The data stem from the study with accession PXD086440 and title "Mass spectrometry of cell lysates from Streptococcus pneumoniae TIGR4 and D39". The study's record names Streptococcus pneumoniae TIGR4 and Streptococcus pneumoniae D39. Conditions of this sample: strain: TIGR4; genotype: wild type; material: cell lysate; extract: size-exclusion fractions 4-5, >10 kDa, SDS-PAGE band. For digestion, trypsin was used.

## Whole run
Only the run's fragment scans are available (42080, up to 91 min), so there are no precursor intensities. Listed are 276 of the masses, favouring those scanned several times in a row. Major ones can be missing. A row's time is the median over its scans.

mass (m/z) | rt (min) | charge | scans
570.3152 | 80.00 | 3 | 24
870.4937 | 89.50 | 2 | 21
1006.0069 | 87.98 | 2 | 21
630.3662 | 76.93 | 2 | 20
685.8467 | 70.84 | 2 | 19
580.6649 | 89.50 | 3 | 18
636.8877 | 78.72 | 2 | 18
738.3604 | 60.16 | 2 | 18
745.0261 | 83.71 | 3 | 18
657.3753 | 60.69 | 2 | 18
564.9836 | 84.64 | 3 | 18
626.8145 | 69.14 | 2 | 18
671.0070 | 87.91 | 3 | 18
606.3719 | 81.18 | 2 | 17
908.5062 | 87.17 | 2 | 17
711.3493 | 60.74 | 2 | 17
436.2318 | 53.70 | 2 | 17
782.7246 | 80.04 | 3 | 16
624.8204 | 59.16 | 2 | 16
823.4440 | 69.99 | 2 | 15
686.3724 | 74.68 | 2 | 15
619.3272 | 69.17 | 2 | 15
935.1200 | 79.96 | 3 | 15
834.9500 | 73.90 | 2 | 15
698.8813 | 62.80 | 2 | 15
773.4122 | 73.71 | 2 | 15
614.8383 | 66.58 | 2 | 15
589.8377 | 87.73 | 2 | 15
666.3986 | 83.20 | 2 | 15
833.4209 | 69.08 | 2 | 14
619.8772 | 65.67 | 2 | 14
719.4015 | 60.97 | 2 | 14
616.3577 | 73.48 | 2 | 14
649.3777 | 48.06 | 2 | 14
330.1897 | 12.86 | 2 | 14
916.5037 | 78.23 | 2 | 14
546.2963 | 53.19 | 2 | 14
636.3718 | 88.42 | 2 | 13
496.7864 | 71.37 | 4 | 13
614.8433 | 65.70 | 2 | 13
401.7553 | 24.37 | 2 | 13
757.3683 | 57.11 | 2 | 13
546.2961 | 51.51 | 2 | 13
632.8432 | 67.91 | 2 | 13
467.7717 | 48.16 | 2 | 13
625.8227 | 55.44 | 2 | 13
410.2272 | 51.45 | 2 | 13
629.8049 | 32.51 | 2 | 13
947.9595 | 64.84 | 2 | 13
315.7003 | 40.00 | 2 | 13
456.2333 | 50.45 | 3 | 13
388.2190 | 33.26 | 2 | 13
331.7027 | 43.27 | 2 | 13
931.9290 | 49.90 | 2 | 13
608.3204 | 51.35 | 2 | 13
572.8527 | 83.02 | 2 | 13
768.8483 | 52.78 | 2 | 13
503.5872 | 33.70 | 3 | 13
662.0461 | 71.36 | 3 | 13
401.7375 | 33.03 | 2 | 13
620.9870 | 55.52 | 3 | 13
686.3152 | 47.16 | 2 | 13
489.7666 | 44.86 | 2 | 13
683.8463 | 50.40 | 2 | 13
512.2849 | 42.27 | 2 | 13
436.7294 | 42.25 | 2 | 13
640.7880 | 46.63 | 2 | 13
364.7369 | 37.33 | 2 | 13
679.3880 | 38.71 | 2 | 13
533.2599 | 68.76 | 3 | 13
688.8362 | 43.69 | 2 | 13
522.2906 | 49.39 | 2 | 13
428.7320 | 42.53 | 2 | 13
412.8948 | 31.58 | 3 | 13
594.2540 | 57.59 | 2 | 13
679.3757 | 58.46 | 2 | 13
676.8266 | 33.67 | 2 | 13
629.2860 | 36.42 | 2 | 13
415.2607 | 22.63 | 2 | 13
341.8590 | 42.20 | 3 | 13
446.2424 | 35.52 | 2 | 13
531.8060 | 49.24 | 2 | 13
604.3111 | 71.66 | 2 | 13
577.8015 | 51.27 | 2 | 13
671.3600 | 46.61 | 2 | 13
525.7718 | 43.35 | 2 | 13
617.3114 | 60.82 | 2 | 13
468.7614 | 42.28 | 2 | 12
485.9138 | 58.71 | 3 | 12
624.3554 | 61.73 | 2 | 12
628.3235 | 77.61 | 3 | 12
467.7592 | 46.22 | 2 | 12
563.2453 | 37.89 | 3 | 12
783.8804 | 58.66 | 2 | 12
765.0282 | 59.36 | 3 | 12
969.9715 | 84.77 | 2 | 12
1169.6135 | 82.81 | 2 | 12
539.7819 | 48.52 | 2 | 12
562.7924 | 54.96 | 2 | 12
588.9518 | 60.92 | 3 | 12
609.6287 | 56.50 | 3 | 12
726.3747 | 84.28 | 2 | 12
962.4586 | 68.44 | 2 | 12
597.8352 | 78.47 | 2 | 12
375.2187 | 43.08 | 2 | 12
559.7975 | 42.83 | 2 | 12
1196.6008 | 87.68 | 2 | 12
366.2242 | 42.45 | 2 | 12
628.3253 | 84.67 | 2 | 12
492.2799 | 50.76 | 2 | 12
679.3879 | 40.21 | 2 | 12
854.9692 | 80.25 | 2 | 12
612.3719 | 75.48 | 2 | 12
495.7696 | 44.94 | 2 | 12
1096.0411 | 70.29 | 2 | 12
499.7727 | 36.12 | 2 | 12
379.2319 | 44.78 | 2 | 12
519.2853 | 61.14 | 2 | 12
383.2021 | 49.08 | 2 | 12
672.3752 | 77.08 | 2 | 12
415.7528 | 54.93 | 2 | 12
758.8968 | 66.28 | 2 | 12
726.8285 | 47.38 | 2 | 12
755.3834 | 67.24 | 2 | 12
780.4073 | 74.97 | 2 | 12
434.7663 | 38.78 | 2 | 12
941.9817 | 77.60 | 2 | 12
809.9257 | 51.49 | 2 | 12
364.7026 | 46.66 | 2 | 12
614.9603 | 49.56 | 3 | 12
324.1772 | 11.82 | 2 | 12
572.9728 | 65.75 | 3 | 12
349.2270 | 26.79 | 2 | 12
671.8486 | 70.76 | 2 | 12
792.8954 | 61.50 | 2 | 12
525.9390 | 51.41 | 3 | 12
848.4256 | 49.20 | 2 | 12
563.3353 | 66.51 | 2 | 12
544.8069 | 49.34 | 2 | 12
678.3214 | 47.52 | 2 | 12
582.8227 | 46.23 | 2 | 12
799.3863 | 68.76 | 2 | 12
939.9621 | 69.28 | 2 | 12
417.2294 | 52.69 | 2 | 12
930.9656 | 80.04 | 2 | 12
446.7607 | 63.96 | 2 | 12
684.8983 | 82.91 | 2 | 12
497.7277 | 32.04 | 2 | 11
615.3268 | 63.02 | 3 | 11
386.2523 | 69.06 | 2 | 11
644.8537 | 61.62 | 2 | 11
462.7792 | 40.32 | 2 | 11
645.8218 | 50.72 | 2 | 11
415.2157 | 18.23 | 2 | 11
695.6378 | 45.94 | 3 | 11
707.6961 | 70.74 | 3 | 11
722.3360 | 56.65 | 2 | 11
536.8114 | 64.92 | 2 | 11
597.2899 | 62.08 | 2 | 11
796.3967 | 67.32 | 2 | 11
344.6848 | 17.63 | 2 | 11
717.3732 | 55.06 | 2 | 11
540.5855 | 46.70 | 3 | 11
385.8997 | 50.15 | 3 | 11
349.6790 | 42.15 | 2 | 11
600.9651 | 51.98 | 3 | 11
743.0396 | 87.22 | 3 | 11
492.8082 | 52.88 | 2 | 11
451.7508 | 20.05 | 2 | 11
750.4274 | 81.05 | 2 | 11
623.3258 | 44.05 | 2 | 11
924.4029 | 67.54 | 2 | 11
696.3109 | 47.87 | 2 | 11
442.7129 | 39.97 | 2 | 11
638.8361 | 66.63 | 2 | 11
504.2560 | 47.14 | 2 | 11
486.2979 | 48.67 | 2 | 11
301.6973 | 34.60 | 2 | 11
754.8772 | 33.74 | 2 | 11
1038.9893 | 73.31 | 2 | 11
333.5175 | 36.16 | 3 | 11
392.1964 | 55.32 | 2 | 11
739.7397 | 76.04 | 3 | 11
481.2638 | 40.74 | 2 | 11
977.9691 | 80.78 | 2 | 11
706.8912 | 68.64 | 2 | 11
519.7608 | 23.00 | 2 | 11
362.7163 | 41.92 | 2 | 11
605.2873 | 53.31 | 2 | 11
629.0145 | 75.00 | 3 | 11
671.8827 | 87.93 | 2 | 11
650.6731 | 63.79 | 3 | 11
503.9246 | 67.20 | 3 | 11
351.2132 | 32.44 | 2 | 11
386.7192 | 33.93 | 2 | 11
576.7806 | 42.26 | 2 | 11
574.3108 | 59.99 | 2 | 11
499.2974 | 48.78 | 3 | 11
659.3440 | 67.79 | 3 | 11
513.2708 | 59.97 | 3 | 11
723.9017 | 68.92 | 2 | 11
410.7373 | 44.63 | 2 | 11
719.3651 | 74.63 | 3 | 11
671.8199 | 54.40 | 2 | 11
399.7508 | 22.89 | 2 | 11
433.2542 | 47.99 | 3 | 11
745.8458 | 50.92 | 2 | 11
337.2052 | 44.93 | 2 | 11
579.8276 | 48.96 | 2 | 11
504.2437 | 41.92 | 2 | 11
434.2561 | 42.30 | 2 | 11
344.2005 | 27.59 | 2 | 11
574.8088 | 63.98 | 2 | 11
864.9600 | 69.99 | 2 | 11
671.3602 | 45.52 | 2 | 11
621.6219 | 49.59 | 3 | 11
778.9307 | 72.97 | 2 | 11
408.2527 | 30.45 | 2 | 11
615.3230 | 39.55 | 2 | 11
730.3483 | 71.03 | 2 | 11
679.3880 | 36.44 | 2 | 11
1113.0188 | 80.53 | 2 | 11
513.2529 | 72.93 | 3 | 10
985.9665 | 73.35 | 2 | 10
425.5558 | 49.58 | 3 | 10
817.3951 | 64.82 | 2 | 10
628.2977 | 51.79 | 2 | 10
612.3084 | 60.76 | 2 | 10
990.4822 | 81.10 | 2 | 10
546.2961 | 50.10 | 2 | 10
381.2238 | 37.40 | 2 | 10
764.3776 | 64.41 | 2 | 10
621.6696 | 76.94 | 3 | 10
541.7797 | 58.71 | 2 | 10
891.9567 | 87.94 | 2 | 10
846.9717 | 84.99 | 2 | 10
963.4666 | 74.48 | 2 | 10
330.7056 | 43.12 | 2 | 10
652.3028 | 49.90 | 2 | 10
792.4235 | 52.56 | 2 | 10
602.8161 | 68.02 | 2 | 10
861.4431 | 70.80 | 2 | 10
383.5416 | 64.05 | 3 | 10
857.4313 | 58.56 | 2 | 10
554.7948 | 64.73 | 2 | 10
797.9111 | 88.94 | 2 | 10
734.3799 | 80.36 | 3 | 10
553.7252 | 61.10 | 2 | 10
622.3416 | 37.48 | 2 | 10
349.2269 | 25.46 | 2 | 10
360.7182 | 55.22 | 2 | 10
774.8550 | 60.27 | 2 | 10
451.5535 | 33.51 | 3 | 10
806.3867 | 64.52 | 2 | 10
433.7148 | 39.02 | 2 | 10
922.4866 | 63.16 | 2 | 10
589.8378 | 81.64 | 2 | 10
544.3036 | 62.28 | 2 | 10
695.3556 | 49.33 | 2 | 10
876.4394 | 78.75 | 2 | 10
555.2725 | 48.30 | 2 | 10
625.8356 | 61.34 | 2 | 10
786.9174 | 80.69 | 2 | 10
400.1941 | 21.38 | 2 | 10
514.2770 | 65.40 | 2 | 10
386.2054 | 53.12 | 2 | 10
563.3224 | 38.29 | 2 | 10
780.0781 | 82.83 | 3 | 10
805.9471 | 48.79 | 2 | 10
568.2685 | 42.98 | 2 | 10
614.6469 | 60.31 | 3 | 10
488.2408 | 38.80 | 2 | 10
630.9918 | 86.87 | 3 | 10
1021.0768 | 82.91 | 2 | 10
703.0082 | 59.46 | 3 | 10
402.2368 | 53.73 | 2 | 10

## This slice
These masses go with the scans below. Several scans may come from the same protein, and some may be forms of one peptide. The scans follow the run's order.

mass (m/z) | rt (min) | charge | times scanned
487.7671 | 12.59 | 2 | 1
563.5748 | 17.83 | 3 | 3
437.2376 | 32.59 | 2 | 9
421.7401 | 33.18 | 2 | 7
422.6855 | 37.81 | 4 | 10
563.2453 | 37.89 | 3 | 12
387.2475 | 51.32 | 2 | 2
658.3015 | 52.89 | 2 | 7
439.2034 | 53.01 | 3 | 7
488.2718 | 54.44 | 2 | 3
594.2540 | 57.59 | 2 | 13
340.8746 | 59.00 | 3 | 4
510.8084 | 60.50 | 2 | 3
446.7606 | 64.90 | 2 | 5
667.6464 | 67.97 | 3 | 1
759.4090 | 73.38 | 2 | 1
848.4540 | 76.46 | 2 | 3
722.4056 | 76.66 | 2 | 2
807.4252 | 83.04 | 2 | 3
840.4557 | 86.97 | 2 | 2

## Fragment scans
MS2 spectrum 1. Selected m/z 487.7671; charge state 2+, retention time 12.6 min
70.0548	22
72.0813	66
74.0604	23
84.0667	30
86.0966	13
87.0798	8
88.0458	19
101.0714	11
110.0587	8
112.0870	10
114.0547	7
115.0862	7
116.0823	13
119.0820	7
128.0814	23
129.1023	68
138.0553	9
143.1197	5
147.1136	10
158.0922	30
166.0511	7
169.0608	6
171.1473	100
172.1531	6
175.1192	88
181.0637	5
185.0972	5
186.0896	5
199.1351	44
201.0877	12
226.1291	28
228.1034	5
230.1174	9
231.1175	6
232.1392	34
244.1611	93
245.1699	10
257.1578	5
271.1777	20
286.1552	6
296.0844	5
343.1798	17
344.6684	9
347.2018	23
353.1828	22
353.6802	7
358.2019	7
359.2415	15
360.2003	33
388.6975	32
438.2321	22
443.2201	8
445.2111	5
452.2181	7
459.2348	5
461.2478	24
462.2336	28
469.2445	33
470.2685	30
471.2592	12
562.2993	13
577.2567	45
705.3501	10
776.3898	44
Peptide candidates:
#1 VVAKDDATR (confidence 99%)
Annotation:
* 175.1192 = y1
* 347.2018 = y3
* 462.2336 = y4
* 577.2567 = y5
* 705.3501 = y6
* 353.1828 = y6++
* 776.3898 = y7
* 388.6975 = y7++
* 438.2321 = y8++
* 257.1578 = b5++
* 158.0922 = y1-NH3
* 445.2111 = y4-NH3
* 344.6684 = y6-NH3++
* 171.1473 = a2
* 72.0813 = imm V
* 74.0604 = imm T
* 112.0870 = imm R-NH3

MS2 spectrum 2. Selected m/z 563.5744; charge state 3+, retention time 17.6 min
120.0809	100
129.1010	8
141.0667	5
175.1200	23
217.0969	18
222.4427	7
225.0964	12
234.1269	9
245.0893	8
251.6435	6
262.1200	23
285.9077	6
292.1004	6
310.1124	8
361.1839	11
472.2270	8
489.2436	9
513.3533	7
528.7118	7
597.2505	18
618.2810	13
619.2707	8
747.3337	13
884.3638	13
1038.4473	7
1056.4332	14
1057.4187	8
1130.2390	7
Peptide candidates:
#1 FNFSHGDHQ[Deamidated]EQGER (confidence 90%)
#2 FNFSHGDHQEQ[Deamidated]GER (confidence 5%)
Positional isomers that this scan does not fully resolve.
Annotation for the first candidate:
* 175.1200 = y1
* 361.1839 = y3
* 489.2436 = y4
* 618.2810 = y5
* 747.3337 = y6
* 1056.4332 = y9
* 528.7118 = y9++
* 597.2505 = y10++
* 262.1200 = b2
* 245.0893 = b2-NH3
* 234.1269 = a2
* 120.0809 = imm F

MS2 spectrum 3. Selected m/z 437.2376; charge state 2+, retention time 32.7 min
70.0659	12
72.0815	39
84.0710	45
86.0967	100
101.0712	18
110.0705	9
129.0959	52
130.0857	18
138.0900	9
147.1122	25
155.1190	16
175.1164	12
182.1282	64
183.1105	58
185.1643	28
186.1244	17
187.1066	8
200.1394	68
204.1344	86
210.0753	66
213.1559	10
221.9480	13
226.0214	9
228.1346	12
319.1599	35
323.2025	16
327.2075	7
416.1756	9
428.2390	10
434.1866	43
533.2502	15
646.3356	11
Peptide candidates:
#1 QVLVDDGK (confidence 99%)
Annotation:
* 147.1122 = y1
* 204.1344 = y2
* 319.1599 = y3
* 434.1866 = y4
* 533.2502 = y5
* 646.3356 = y6
* 228.1346 = b2
* 130.0857 = y1-NH3
* 186.1244 = y2-H2O
* 187.1066 = y2-NH3
* 416.1756 = y4-H2O
* 323.2025 = b3-H2O
* 101.0712 = a1
* 200.1394 = a2
* 428.2390 = precursor-H2O++
* 72.0815 = imm V
* 86.0967 = imm L/I

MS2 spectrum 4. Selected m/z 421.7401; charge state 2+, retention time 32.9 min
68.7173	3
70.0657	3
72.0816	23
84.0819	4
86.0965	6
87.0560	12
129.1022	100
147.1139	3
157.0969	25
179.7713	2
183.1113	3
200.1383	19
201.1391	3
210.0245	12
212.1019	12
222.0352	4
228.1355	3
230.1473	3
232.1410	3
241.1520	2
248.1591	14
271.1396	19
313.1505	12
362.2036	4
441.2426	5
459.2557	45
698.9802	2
Peptide candidates:
#1 GVNIPNTK (confidence 99%)
Annotation:
* 147.1139 = y1
* 248.1591 = y2
* 362.2036 = y3
* 459.2557 = y4
* 157.0969 = b2
* 271.1396 = b3
* 230.1473 = y2-H2O
* 441.2426 = y4-H2O
* 129.1022 = a2
* 200.1383 = int(NI-CO)
* 212.1019 = int(PN)
* 228.1355 = int(NI)
* 313.1505 = int(PNT)
* 70.0657 = imm P
* 72.0816 = imm V
* 84.0819 = imm K-NH3
* 86.0965 = imm L/I
* 87.0560 = imm N
* 201.1391 = int(NI-CO) isotope

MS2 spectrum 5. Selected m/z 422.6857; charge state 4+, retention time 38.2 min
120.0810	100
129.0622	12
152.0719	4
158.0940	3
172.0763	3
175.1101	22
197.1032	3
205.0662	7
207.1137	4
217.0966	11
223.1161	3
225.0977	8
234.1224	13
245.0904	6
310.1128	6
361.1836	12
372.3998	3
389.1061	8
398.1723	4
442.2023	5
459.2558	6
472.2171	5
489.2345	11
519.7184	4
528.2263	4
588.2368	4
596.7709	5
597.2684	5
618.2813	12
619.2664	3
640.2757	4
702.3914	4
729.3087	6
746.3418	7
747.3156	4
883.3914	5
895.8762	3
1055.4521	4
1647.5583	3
Compared with scan 2, this peptide measures about 0.99 Da lighter. Shared peaks include that scan's y3, y4 and y5. Shifted by that mass, divided by the ion's charge: that scan's y6 to 746.3418, y9 to 1055.4521, y9++ to 528.2263.
Peptide candidates:
#1 FNFSHGDHQEQGER (confidence 99%)
Annotation:
* 361.1836 = y3
* 489.2345 = y4
* 618.2813 = y5
* 746.3418 = y6
* 883.3914 = y7
* 442.2023 = y7++
* 1055.4521 = y9
* 528.2263 = y9++
* 398.1723 = y10+++
* 640.2757 = y11++
* 158.0940 = y1-NH3
* 472.2171 = y4-NH3
* 729.3087 = y6-NH3
* 519.7184 = y9-NH3++
* 588.2368 = y10-NH3++
* 245.0904 = b2-NH3
* 234.1224 = a2
* 197.1032 = int(SH-CO)
* 225.0977 = int(SH)
* 310.1128 = int(HGD)
* 120.0810 = imm F

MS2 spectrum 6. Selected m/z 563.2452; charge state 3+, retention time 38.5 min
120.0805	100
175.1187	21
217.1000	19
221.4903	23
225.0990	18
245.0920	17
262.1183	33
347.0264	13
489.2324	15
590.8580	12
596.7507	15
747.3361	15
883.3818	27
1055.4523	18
Compared with scan 2, the neutral mass is about 0.99 Da lighter. The peaks in common include that scan's b2, y1 and y4. Shifted by that mass, divided by the ion's charge: scan 2's y9 to 1055.4523, y10++ to 596.7507.
Peptide candidates:
#1 FNFSHGDHQEQGER (confidence 90%)
Annotation:
* 175.1187 = y1
* 489.2324 = y4
* 1055.4523 = y9
* 596.7507 = y10++
* 262.1183 = b2
* 245.0920 = b2-NH3
* 225.0990 = int(SH)
* 120.0805 = imm F

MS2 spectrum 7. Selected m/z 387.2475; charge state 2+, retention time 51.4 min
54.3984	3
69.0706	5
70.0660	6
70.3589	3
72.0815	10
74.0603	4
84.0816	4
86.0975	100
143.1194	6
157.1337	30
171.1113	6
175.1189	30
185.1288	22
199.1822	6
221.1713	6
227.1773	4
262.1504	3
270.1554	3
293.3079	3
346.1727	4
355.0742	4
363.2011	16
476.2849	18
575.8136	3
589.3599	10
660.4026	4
Peptide candidates:
#1 IAILTSR (confidence 99%)
Annotation:
* 175.1189 = y1
* 262.1504 = y2
* 363.2011 = y3
* 476.2849 = y4
* 589.3599 = y5
* 660.4026 = y6
* 185.1288 = b2
* 346.1727 = y3-NH3
* 157.1337 = a2
* 199.1822 = int(IL-CO)
* 227.1773 = int(IL)
* 74.0603 = imm T
* 86.0975 = imm L/I

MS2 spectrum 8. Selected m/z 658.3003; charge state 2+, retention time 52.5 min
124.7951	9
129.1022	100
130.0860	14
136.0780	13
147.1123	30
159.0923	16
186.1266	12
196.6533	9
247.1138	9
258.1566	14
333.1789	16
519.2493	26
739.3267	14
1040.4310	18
Peptide candidates:
#1 KFGEDGYWGEK (confidence 99%)
Annotation:
* 147.1123 = y1
* 333.1789 = y3
* 519.2493 = y4
* 739.3267 = y6
* 1040.4310 = b9
* 129.1022 = y1-H2O
* 130.0860 = y1-NH3
* 258.1566 = b2-H2O
* 136.0780 = imm Y
* 159.0923 = imm W

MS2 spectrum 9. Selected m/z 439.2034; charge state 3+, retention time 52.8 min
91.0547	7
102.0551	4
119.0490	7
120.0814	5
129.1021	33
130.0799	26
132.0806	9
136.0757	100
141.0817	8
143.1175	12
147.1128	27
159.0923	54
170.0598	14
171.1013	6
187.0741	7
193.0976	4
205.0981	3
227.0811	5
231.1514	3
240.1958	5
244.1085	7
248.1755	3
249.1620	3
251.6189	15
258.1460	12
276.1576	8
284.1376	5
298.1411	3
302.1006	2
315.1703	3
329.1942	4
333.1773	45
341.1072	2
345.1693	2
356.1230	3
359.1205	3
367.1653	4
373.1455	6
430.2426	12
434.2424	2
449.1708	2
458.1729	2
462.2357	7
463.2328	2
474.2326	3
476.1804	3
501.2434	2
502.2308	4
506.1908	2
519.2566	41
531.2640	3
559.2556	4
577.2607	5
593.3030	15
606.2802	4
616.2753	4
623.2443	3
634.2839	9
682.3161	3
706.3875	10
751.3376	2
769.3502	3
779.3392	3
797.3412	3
Same neutral mass as scan 8, in a different charge state and at about the same time. Recurring here: scan 8's y1, y3 and y4.
Peptide candidates:
#1 KFGEDGYWGEK (confidence 99%)
Annotation:
* 147.1128 = y1
* 276.1576 = y2
* 333.1773 = y3
* 519.2566 = y4
* 682.3161 = y5
* 462.2357 = b4
* 577.2607 = b5
* 634.2839 = b6
* 797.3412 = b7
* 129.1021 = y1-H2O
* 258.1460 = y2-H2O
* 315.1703 = y3-H2O
* 501.2434 = y4-H2O
* 502.2308 = y4-NH3
* 251.6189 = y4-NH3++
* 559.2556 = b5-H2O
* 616.2753 = b6-H2O
* 779.3392 = b7-H2O
* 248.1755 = a2
* 434.2424 = a4
* 769.3502 = a7
* 205.0981 = int(FG)
* 244.1085 = int(WG)
* 302.1006 = int(GED)
* 359.1205 = int(GEDG)
* 102.0551 = imm E
* 120.0814 = imm F
* 136.0757 = imm Y
* 159.0923 = imm W
Looks chimeric with: GLLYTGPR, charge 2, m/z 438.75; its peaks: y3 329.1942, y4 430.2426, y5 593.3030, y6 706.3875

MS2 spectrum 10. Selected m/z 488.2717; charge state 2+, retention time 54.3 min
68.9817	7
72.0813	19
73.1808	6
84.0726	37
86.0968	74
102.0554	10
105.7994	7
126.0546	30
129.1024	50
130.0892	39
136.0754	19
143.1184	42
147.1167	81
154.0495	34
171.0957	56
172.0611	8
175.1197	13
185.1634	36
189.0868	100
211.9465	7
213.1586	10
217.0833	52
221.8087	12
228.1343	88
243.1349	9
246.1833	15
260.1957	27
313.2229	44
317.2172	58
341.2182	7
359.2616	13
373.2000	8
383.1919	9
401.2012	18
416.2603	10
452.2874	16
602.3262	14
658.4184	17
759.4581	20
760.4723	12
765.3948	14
Peptide candidates:
#1 SETGLELVK (confidence 99%)
Annotation:
* 246.1833 = y2
* 658.4184 = y6
* 759.4581 = y7
* 217.0833 = b2
* 129.1024 = y1-H2O
* 130.0892 = y1-NH3
* 189.0868 = a2
* 72.0813 = imm V
* 86.0968 = imm L/I
* 102.0554 = imm E

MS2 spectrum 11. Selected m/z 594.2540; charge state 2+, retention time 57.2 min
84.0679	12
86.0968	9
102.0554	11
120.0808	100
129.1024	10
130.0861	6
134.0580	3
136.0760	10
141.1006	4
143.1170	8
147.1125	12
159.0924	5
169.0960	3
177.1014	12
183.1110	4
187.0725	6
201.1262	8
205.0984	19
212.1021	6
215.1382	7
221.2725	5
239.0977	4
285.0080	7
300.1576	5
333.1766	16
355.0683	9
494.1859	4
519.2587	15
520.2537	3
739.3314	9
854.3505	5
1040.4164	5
Against scan 8, the neutral mass is about 128.09 Da lighter. Recurring here: scan 8's y1, y3, y4 and y6.
Peptide candidates:
#1 FGEDGYWGEK (confidence 99%)
Annotation:
* 147.1125 = y1
* 333.1766 = y3
* 519.2587 = y4
* 739.3314 = y6
* 1040.4164 = y9
* 205.0984 = b2
* 129.1024 = y1-H2O
* 130.0861 = y1-NH3
* 177.1014 = a2
* 187.0725 = int(GE)
* 102.0554 = imm E
* 120.0808 = imm F
* 136.0760 = imm Y
* 159.0924 = imm W

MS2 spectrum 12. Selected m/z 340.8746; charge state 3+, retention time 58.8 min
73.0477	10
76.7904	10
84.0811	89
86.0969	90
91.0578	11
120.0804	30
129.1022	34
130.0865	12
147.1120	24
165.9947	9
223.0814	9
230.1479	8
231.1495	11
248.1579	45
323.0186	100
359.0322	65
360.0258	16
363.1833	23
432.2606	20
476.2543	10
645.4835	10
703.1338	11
Peptide candidates:
#1 KVGFLLDTK (confidence 99%)
Annotation:
* 147.1120 = y1
* 248.1579 = y2
* 363.1833 = y3
* 432.2606 = b4
* 129.1022 = y1-H2O
* 130.0865 = y1-NH3
* 230.1479 = y2-H2O
* 84.0811 = imm K-NH3
* 86.0969 = imm L/I
* 120.0804 = imm F

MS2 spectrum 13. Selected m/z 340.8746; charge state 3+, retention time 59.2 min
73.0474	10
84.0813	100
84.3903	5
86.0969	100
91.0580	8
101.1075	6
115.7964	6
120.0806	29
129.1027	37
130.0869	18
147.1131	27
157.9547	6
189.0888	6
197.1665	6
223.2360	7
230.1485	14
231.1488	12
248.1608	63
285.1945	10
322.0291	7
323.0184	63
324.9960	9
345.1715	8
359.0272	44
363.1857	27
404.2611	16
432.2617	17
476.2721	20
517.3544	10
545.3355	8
Same precursor as scan 12 and at about the same time. The peaks in common include scan 12's b4, y1, y2 and y3.
Peptide candidates:
#1 KVGFLLDTK (confidence 99%)
Annotation:
* 147.1131 = y1
* 248.1608 = y2
* 363.1857 = y3
* 476.2721 = y4
* 285.1945 = b3
* 432.2617 = b4
* 129.1027 = y1-H2O
* 130.0869 = y1-NH3
* 230.1485 = y2-H2O
* 101.1075 = a1
* 84.0813 = imm K-NH3
* 86.0969 = imm L/I
* 120.0806 = imm F

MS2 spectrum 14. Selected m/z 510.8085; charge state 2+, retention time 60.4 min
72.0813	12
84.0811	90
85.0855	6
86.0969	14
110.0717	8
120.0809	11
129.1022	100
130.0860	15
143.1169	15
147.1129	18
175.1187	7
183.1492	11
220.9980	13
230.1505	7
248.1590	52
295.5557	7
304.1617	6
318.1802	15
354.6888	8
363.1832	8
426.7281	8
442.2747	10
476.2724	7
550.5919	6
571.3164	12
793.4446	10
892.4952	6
Same neutral mass as scan 12, in a different charge state, but 2 min later. Recurring here: that scan's y1, y2 and y3.
Peptide candidates:
#1 KVGFLLDTK (confidence 99%)
Annotation:
* 147.1129 = y1
* 248.1590 = y2
* 363.1832 = y3
* 476.2724 = y4
* 793.4446 = y7
* 129.1022 = y1-H2O
* 130.0860 = y1-NH3
* 230.1505 = y2-H2O
* 318.1802 = int(GFL)
* 72.0813 = imm V
* 84.0811 = imm K-NH3
* 86.0969 = imm L/I
* 120.0809 = imm F
* 85.0855 = imm K-NH3 isotope

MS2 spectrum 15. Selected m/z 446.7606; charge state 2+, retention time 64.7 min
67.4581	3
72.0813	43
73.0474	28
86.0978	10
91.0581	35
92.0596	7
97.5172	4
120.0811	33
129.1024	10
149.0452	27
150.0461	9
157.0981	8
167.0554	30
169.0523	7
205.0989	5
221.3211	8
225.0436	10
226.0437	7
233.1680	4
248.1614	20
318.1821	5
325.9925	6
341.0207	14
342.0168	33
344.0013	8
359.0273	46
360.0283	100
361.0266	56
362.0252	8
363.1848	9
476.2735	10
Against scan 13, this peptide measures about 128.10 Da lighter. Shared peaks include scan 13's y2, y3 and y4. Shifted by that mass: that scan's b3 to 157.0981 (b2 here).
Peptide candidates:
#1 VGFLLDTK (confidence 98%)
Annotation:
* 248.1614 = y2
* 363.1848 = y3
* 476.2735 = y4
* 157.0981 = b2
* 129.1024 = a2
* 318.1821 = int(GFL)
* 72.0813 = imm V
* 86.0978 = imm L/I
* 120.0811 = imm F

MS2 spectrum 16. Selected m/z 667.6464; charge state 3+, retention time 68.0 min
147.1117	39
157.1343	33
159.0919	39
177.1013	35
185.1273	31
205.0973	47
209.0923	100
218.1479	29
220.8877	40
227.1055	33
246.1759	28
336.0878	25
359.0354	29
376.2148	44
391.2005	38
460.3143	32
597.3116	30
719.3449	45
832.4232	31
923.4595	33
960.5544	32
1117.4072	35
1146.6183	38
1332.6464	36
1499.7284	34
Compared with scan 11, the neutral mass is about 813.42 Da heavier. Recurring here: that scan's b2 and y1. Shifted by that mass: that scan's y3 to 1146.6183 (y11 here).
Peptide candidates:
#1 FGEDGYWGEKLDVEASAK (confidence 90%)
Annotation:
* 147.1117 = y1
* 218.1479 = y2
* 376.2148 = y4
* 719.3449 = y7
* 832.4232 = y8
* 960.5544 = y9
* 1146.6183 = y11
* 1332.6464 = y12
* 205.0973 = b2
* 177.1013 = a2
* 159.0919 = imm W

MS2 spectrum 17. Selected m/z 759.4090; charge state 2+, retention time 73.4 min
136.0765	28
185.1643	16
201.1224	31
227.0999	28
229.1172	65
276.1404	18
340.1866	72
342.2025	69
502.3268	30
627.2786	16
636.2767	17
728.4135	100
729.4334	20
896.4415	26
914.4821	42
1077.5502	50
Peptide candidates:
#1 LDIVYGEPELLEK (confidence 99%)
Annotation:
* 502.3268 = y4
* 728.4135 = y6
* 914.4821 = y8
* 1077.5502 = y9
* 229.1172 = b2
* 342.2025 = b3
* 201.1224 = a2
* 340.1866 = int(PEL)
* 136.0765 = imm Y

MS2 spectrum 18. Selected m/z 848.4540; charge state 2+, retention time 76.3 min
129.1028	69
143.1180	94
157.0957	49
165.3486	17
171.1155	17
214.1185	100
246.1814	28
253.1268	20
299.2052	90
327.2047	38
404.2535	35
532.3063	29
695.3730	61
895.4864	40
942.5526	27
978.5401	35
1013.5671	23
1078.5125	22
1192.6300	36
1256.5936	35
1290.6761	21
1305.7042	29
Peptide candidates:
#1 GVGIIDVM[Oxidation]SLYGASAVK (confidence 99%)
Annotation:
* 246.1814 = y2
* 404.2535 = y4
* 532.3063 = y6
* 695.3730 = y7
* 895.4864 = y9
* 157.0957 = b2
* 214.1185 = b3
* 327.2047 = b4
* 299.2052 = y3-H2O
* 1305.7042 = y13-CH4SO
* 129.1028 = a2

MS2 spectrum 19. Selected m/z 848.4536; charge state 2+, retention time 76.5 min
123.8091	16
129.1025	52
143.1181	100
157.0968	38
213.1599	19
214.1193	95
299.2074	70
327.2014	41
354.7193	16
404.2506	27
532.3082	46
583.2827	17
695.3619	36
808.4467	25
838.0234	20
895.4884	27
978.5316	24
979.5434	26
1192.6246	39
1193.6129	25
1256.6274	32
Same precursor as scan 18 and at about the same time. Shared peaks include that scan's b2, b3, b4, y4, y6, y7 and y9.
Peptide candidates:
#1 GVGIIDVM[Oxidation]SLYGASAVK (confidence 99%)
Annotation:
* 404.2506 = y4
* 532.3082 = y6
* 695.3619 = y7
* 808.4467 = y8
* 895.4884 = y9
* 1256.6274 = y12
* 157.0968 = b2
* 214.1193 = b3
* 327.2014 = b4
* 299.2074 = y3-H2O
* 1192.6246 = y12-CH4SO
* 129.1025 = a2

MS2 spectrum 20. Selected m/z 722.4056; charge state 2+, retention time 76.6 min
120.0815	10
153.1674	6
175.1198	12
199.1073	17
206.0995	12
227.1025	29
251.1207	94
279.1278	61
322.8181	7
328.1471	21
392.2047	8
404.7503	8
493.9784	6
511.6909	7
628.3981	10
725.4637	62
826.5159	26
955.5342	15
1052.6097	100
Peptide candidates:
#1 MFLPETPAVIVAR (confidence 90%)
Annotation:
* 175.1198 = y1
* 725.4637 = y7
* 826.5159 = y8
* 1052.6097 = y10
* 392.2047 = b3
* 404.7503 = y8-H2O++
* 251.1207 = a2
* 199.1073 = int(TP)
* 227.1025 = int(PE)
* 120.0815 = imm F

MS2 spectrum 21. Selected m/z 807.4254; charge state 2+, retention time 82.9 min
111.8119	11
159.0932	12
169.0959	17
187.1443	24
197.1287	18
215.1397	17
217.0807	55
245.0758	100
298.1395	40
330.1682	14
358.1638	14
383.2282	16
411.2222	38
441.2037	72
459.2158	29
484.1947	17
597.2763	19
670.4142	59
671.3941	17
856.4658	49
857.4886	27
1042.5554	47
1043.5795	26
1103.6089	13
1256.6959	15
Peptide candidates:
#1 DEITLWGEPAEILK (confidence 90%)
Annotation:
* 670.4142 = y6
* 856.4658 = y8
* 1042.5554 = y9
* 1256.6959 = y11
* 245.0758 = b2
* 358.1638 = b3
* 459.2158 = b4
* 441.2037 = b4-H2O
* 217.0807 = a2
* 330.1682 = a3
* 169.0959 = int(PA)
* 187.1443 = int(IT-CO)
* 197.1287 = int(IT-H2O)
* 215.1397 = int(IT)
* 298.1395 = int(EPA)
* 411.2222 = int(PAEI)
* 159.0932 = imm W

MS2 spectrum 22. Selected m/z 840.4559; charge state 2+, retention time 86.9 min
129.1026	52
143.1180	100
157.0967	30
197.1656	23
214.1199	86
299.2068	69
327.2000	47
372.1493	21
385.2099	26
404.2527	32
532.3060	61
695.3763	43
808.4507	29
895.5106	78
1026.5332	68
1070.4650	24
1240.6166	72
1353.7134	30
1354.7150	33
Relative to scan 19, this peptide measures about 16.00 Da lighter. Shared peaks include that scan's b2, b3, b4, y4, y6, y7 and y8. Shifted by that mass: that scan's y12 to 1240.6166.
Peptide candidates:
#1 GVGIIDVMSLYGASAVK (confidence 99%)
Annotation:
* 404.2527 = y4
* 532.3060 = y6
* 695.3763 = y7
* 808.4507 = y8
* 1026.5332 = y10
* 1240.6166 = y12
* 1353.7134 = y13
* 157.0967 = b2
* 214.1199 = b3
* 327.2000 = b4
* 299.2068 = y3-H2O
* 129.1026 = a2
* 1354.7150 = y13 isotope

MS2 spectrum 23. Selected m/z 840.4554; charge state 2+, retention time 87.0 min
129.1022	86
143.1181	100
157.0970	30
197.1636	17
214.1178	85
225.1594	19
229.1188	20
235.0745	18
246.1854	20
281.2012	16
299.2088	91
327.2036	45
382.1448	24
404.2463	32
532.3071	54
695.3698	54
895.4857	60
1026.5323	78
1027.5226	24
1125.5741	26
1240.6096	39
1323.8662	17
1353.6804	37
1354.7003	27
The same precursor as scan 22 and at about the same time. The peaks in common include that scan's b2, b3, b4, y4, y6, y7, y10 and y12.
Peptide candidates:
#1 GVGIIDVMSLYGASAVK (confidence 99%)
Annotation:
* 246.1854 = y2
* 404.2463 = y4
* 532.3071 = y6
* 695.3698 = y7
* 895.4857 = y9
* 1026.5323 = y10
* 1240.6096 = y12
* 157.0970 = b2
* 214.1178 = b3
* 327.2036 = b4
* 299.2088 = y3-H2O
* 129.1022 = a2
* 229.1188 = int(ID)

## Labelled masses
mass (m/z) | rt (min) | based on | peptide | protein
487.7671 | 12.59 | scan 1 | VVAKDDATR | pyk
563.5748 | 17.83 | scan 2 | FNFSHGDHQ[Deamidated]EQGER (site uncertain) | pyk
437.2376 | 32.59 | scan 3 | QVLVDDGK | pyk
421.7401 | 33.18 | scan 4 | GVNIPNTK | pyk
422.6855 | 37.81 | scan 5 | FNFSHGDHQEQGER | pyk
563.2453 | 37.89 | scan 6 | FNFSHGDHQEQGER | pyk
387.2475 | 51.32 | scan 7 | IAILTSR | hprK
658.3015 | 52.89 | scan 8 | KFGEDGYWGEK | pyk
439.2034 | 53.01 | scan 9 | KFGEDGYWGEK | pyk
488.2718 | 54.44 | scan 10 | SETGLELVK | hprK
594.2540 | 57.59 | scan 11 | FGEDGYWGEK | pyk
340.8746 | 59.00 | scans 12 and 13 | KVGFLLDTK | pyk
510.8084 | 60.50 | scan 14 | KVGFLLDTK | pyk
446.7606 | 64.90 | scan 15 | VGFLLDTK | pyk
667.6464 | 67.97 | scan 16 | FGEDGYWGEKLDVEASAK | pyk
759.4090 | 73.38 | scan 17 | LDIVYGEPELLEK | hprK
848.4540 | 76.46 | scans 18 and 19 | GVGIIDVM[Oxidation]SLYGASAVK | hprK
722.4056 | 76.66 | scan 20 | MFLPETPAVIVAR | hprK
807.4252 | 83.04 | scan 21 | DEITLWGEPAEILK | hprK
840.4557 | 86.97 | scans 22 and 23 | GVGIIDVMSLYGASAVK | hprK

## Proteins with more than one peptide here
- Scans 1, 2, 3, 4, 5, 6, 8, 9, 11, 12, 13, 14, 15 and 16: 9 peptides of Pyruvate kinase (pyk, A0A0H2ZQE0). These scans cover residues 22-40, 55-68, 82-90, 148-155, 160-168 and 185-192 of its 501 residues.
- Scans 7, 10, 17, 18, 19, 20, 21, 22 and 23: 6 peptides of HPr kinase/phosphorylase (hprK, Q04JT7). These scans cover residues 14-26, 78-90, 107-113, 160-168, 185-198 and 205-221 of its 311 residues.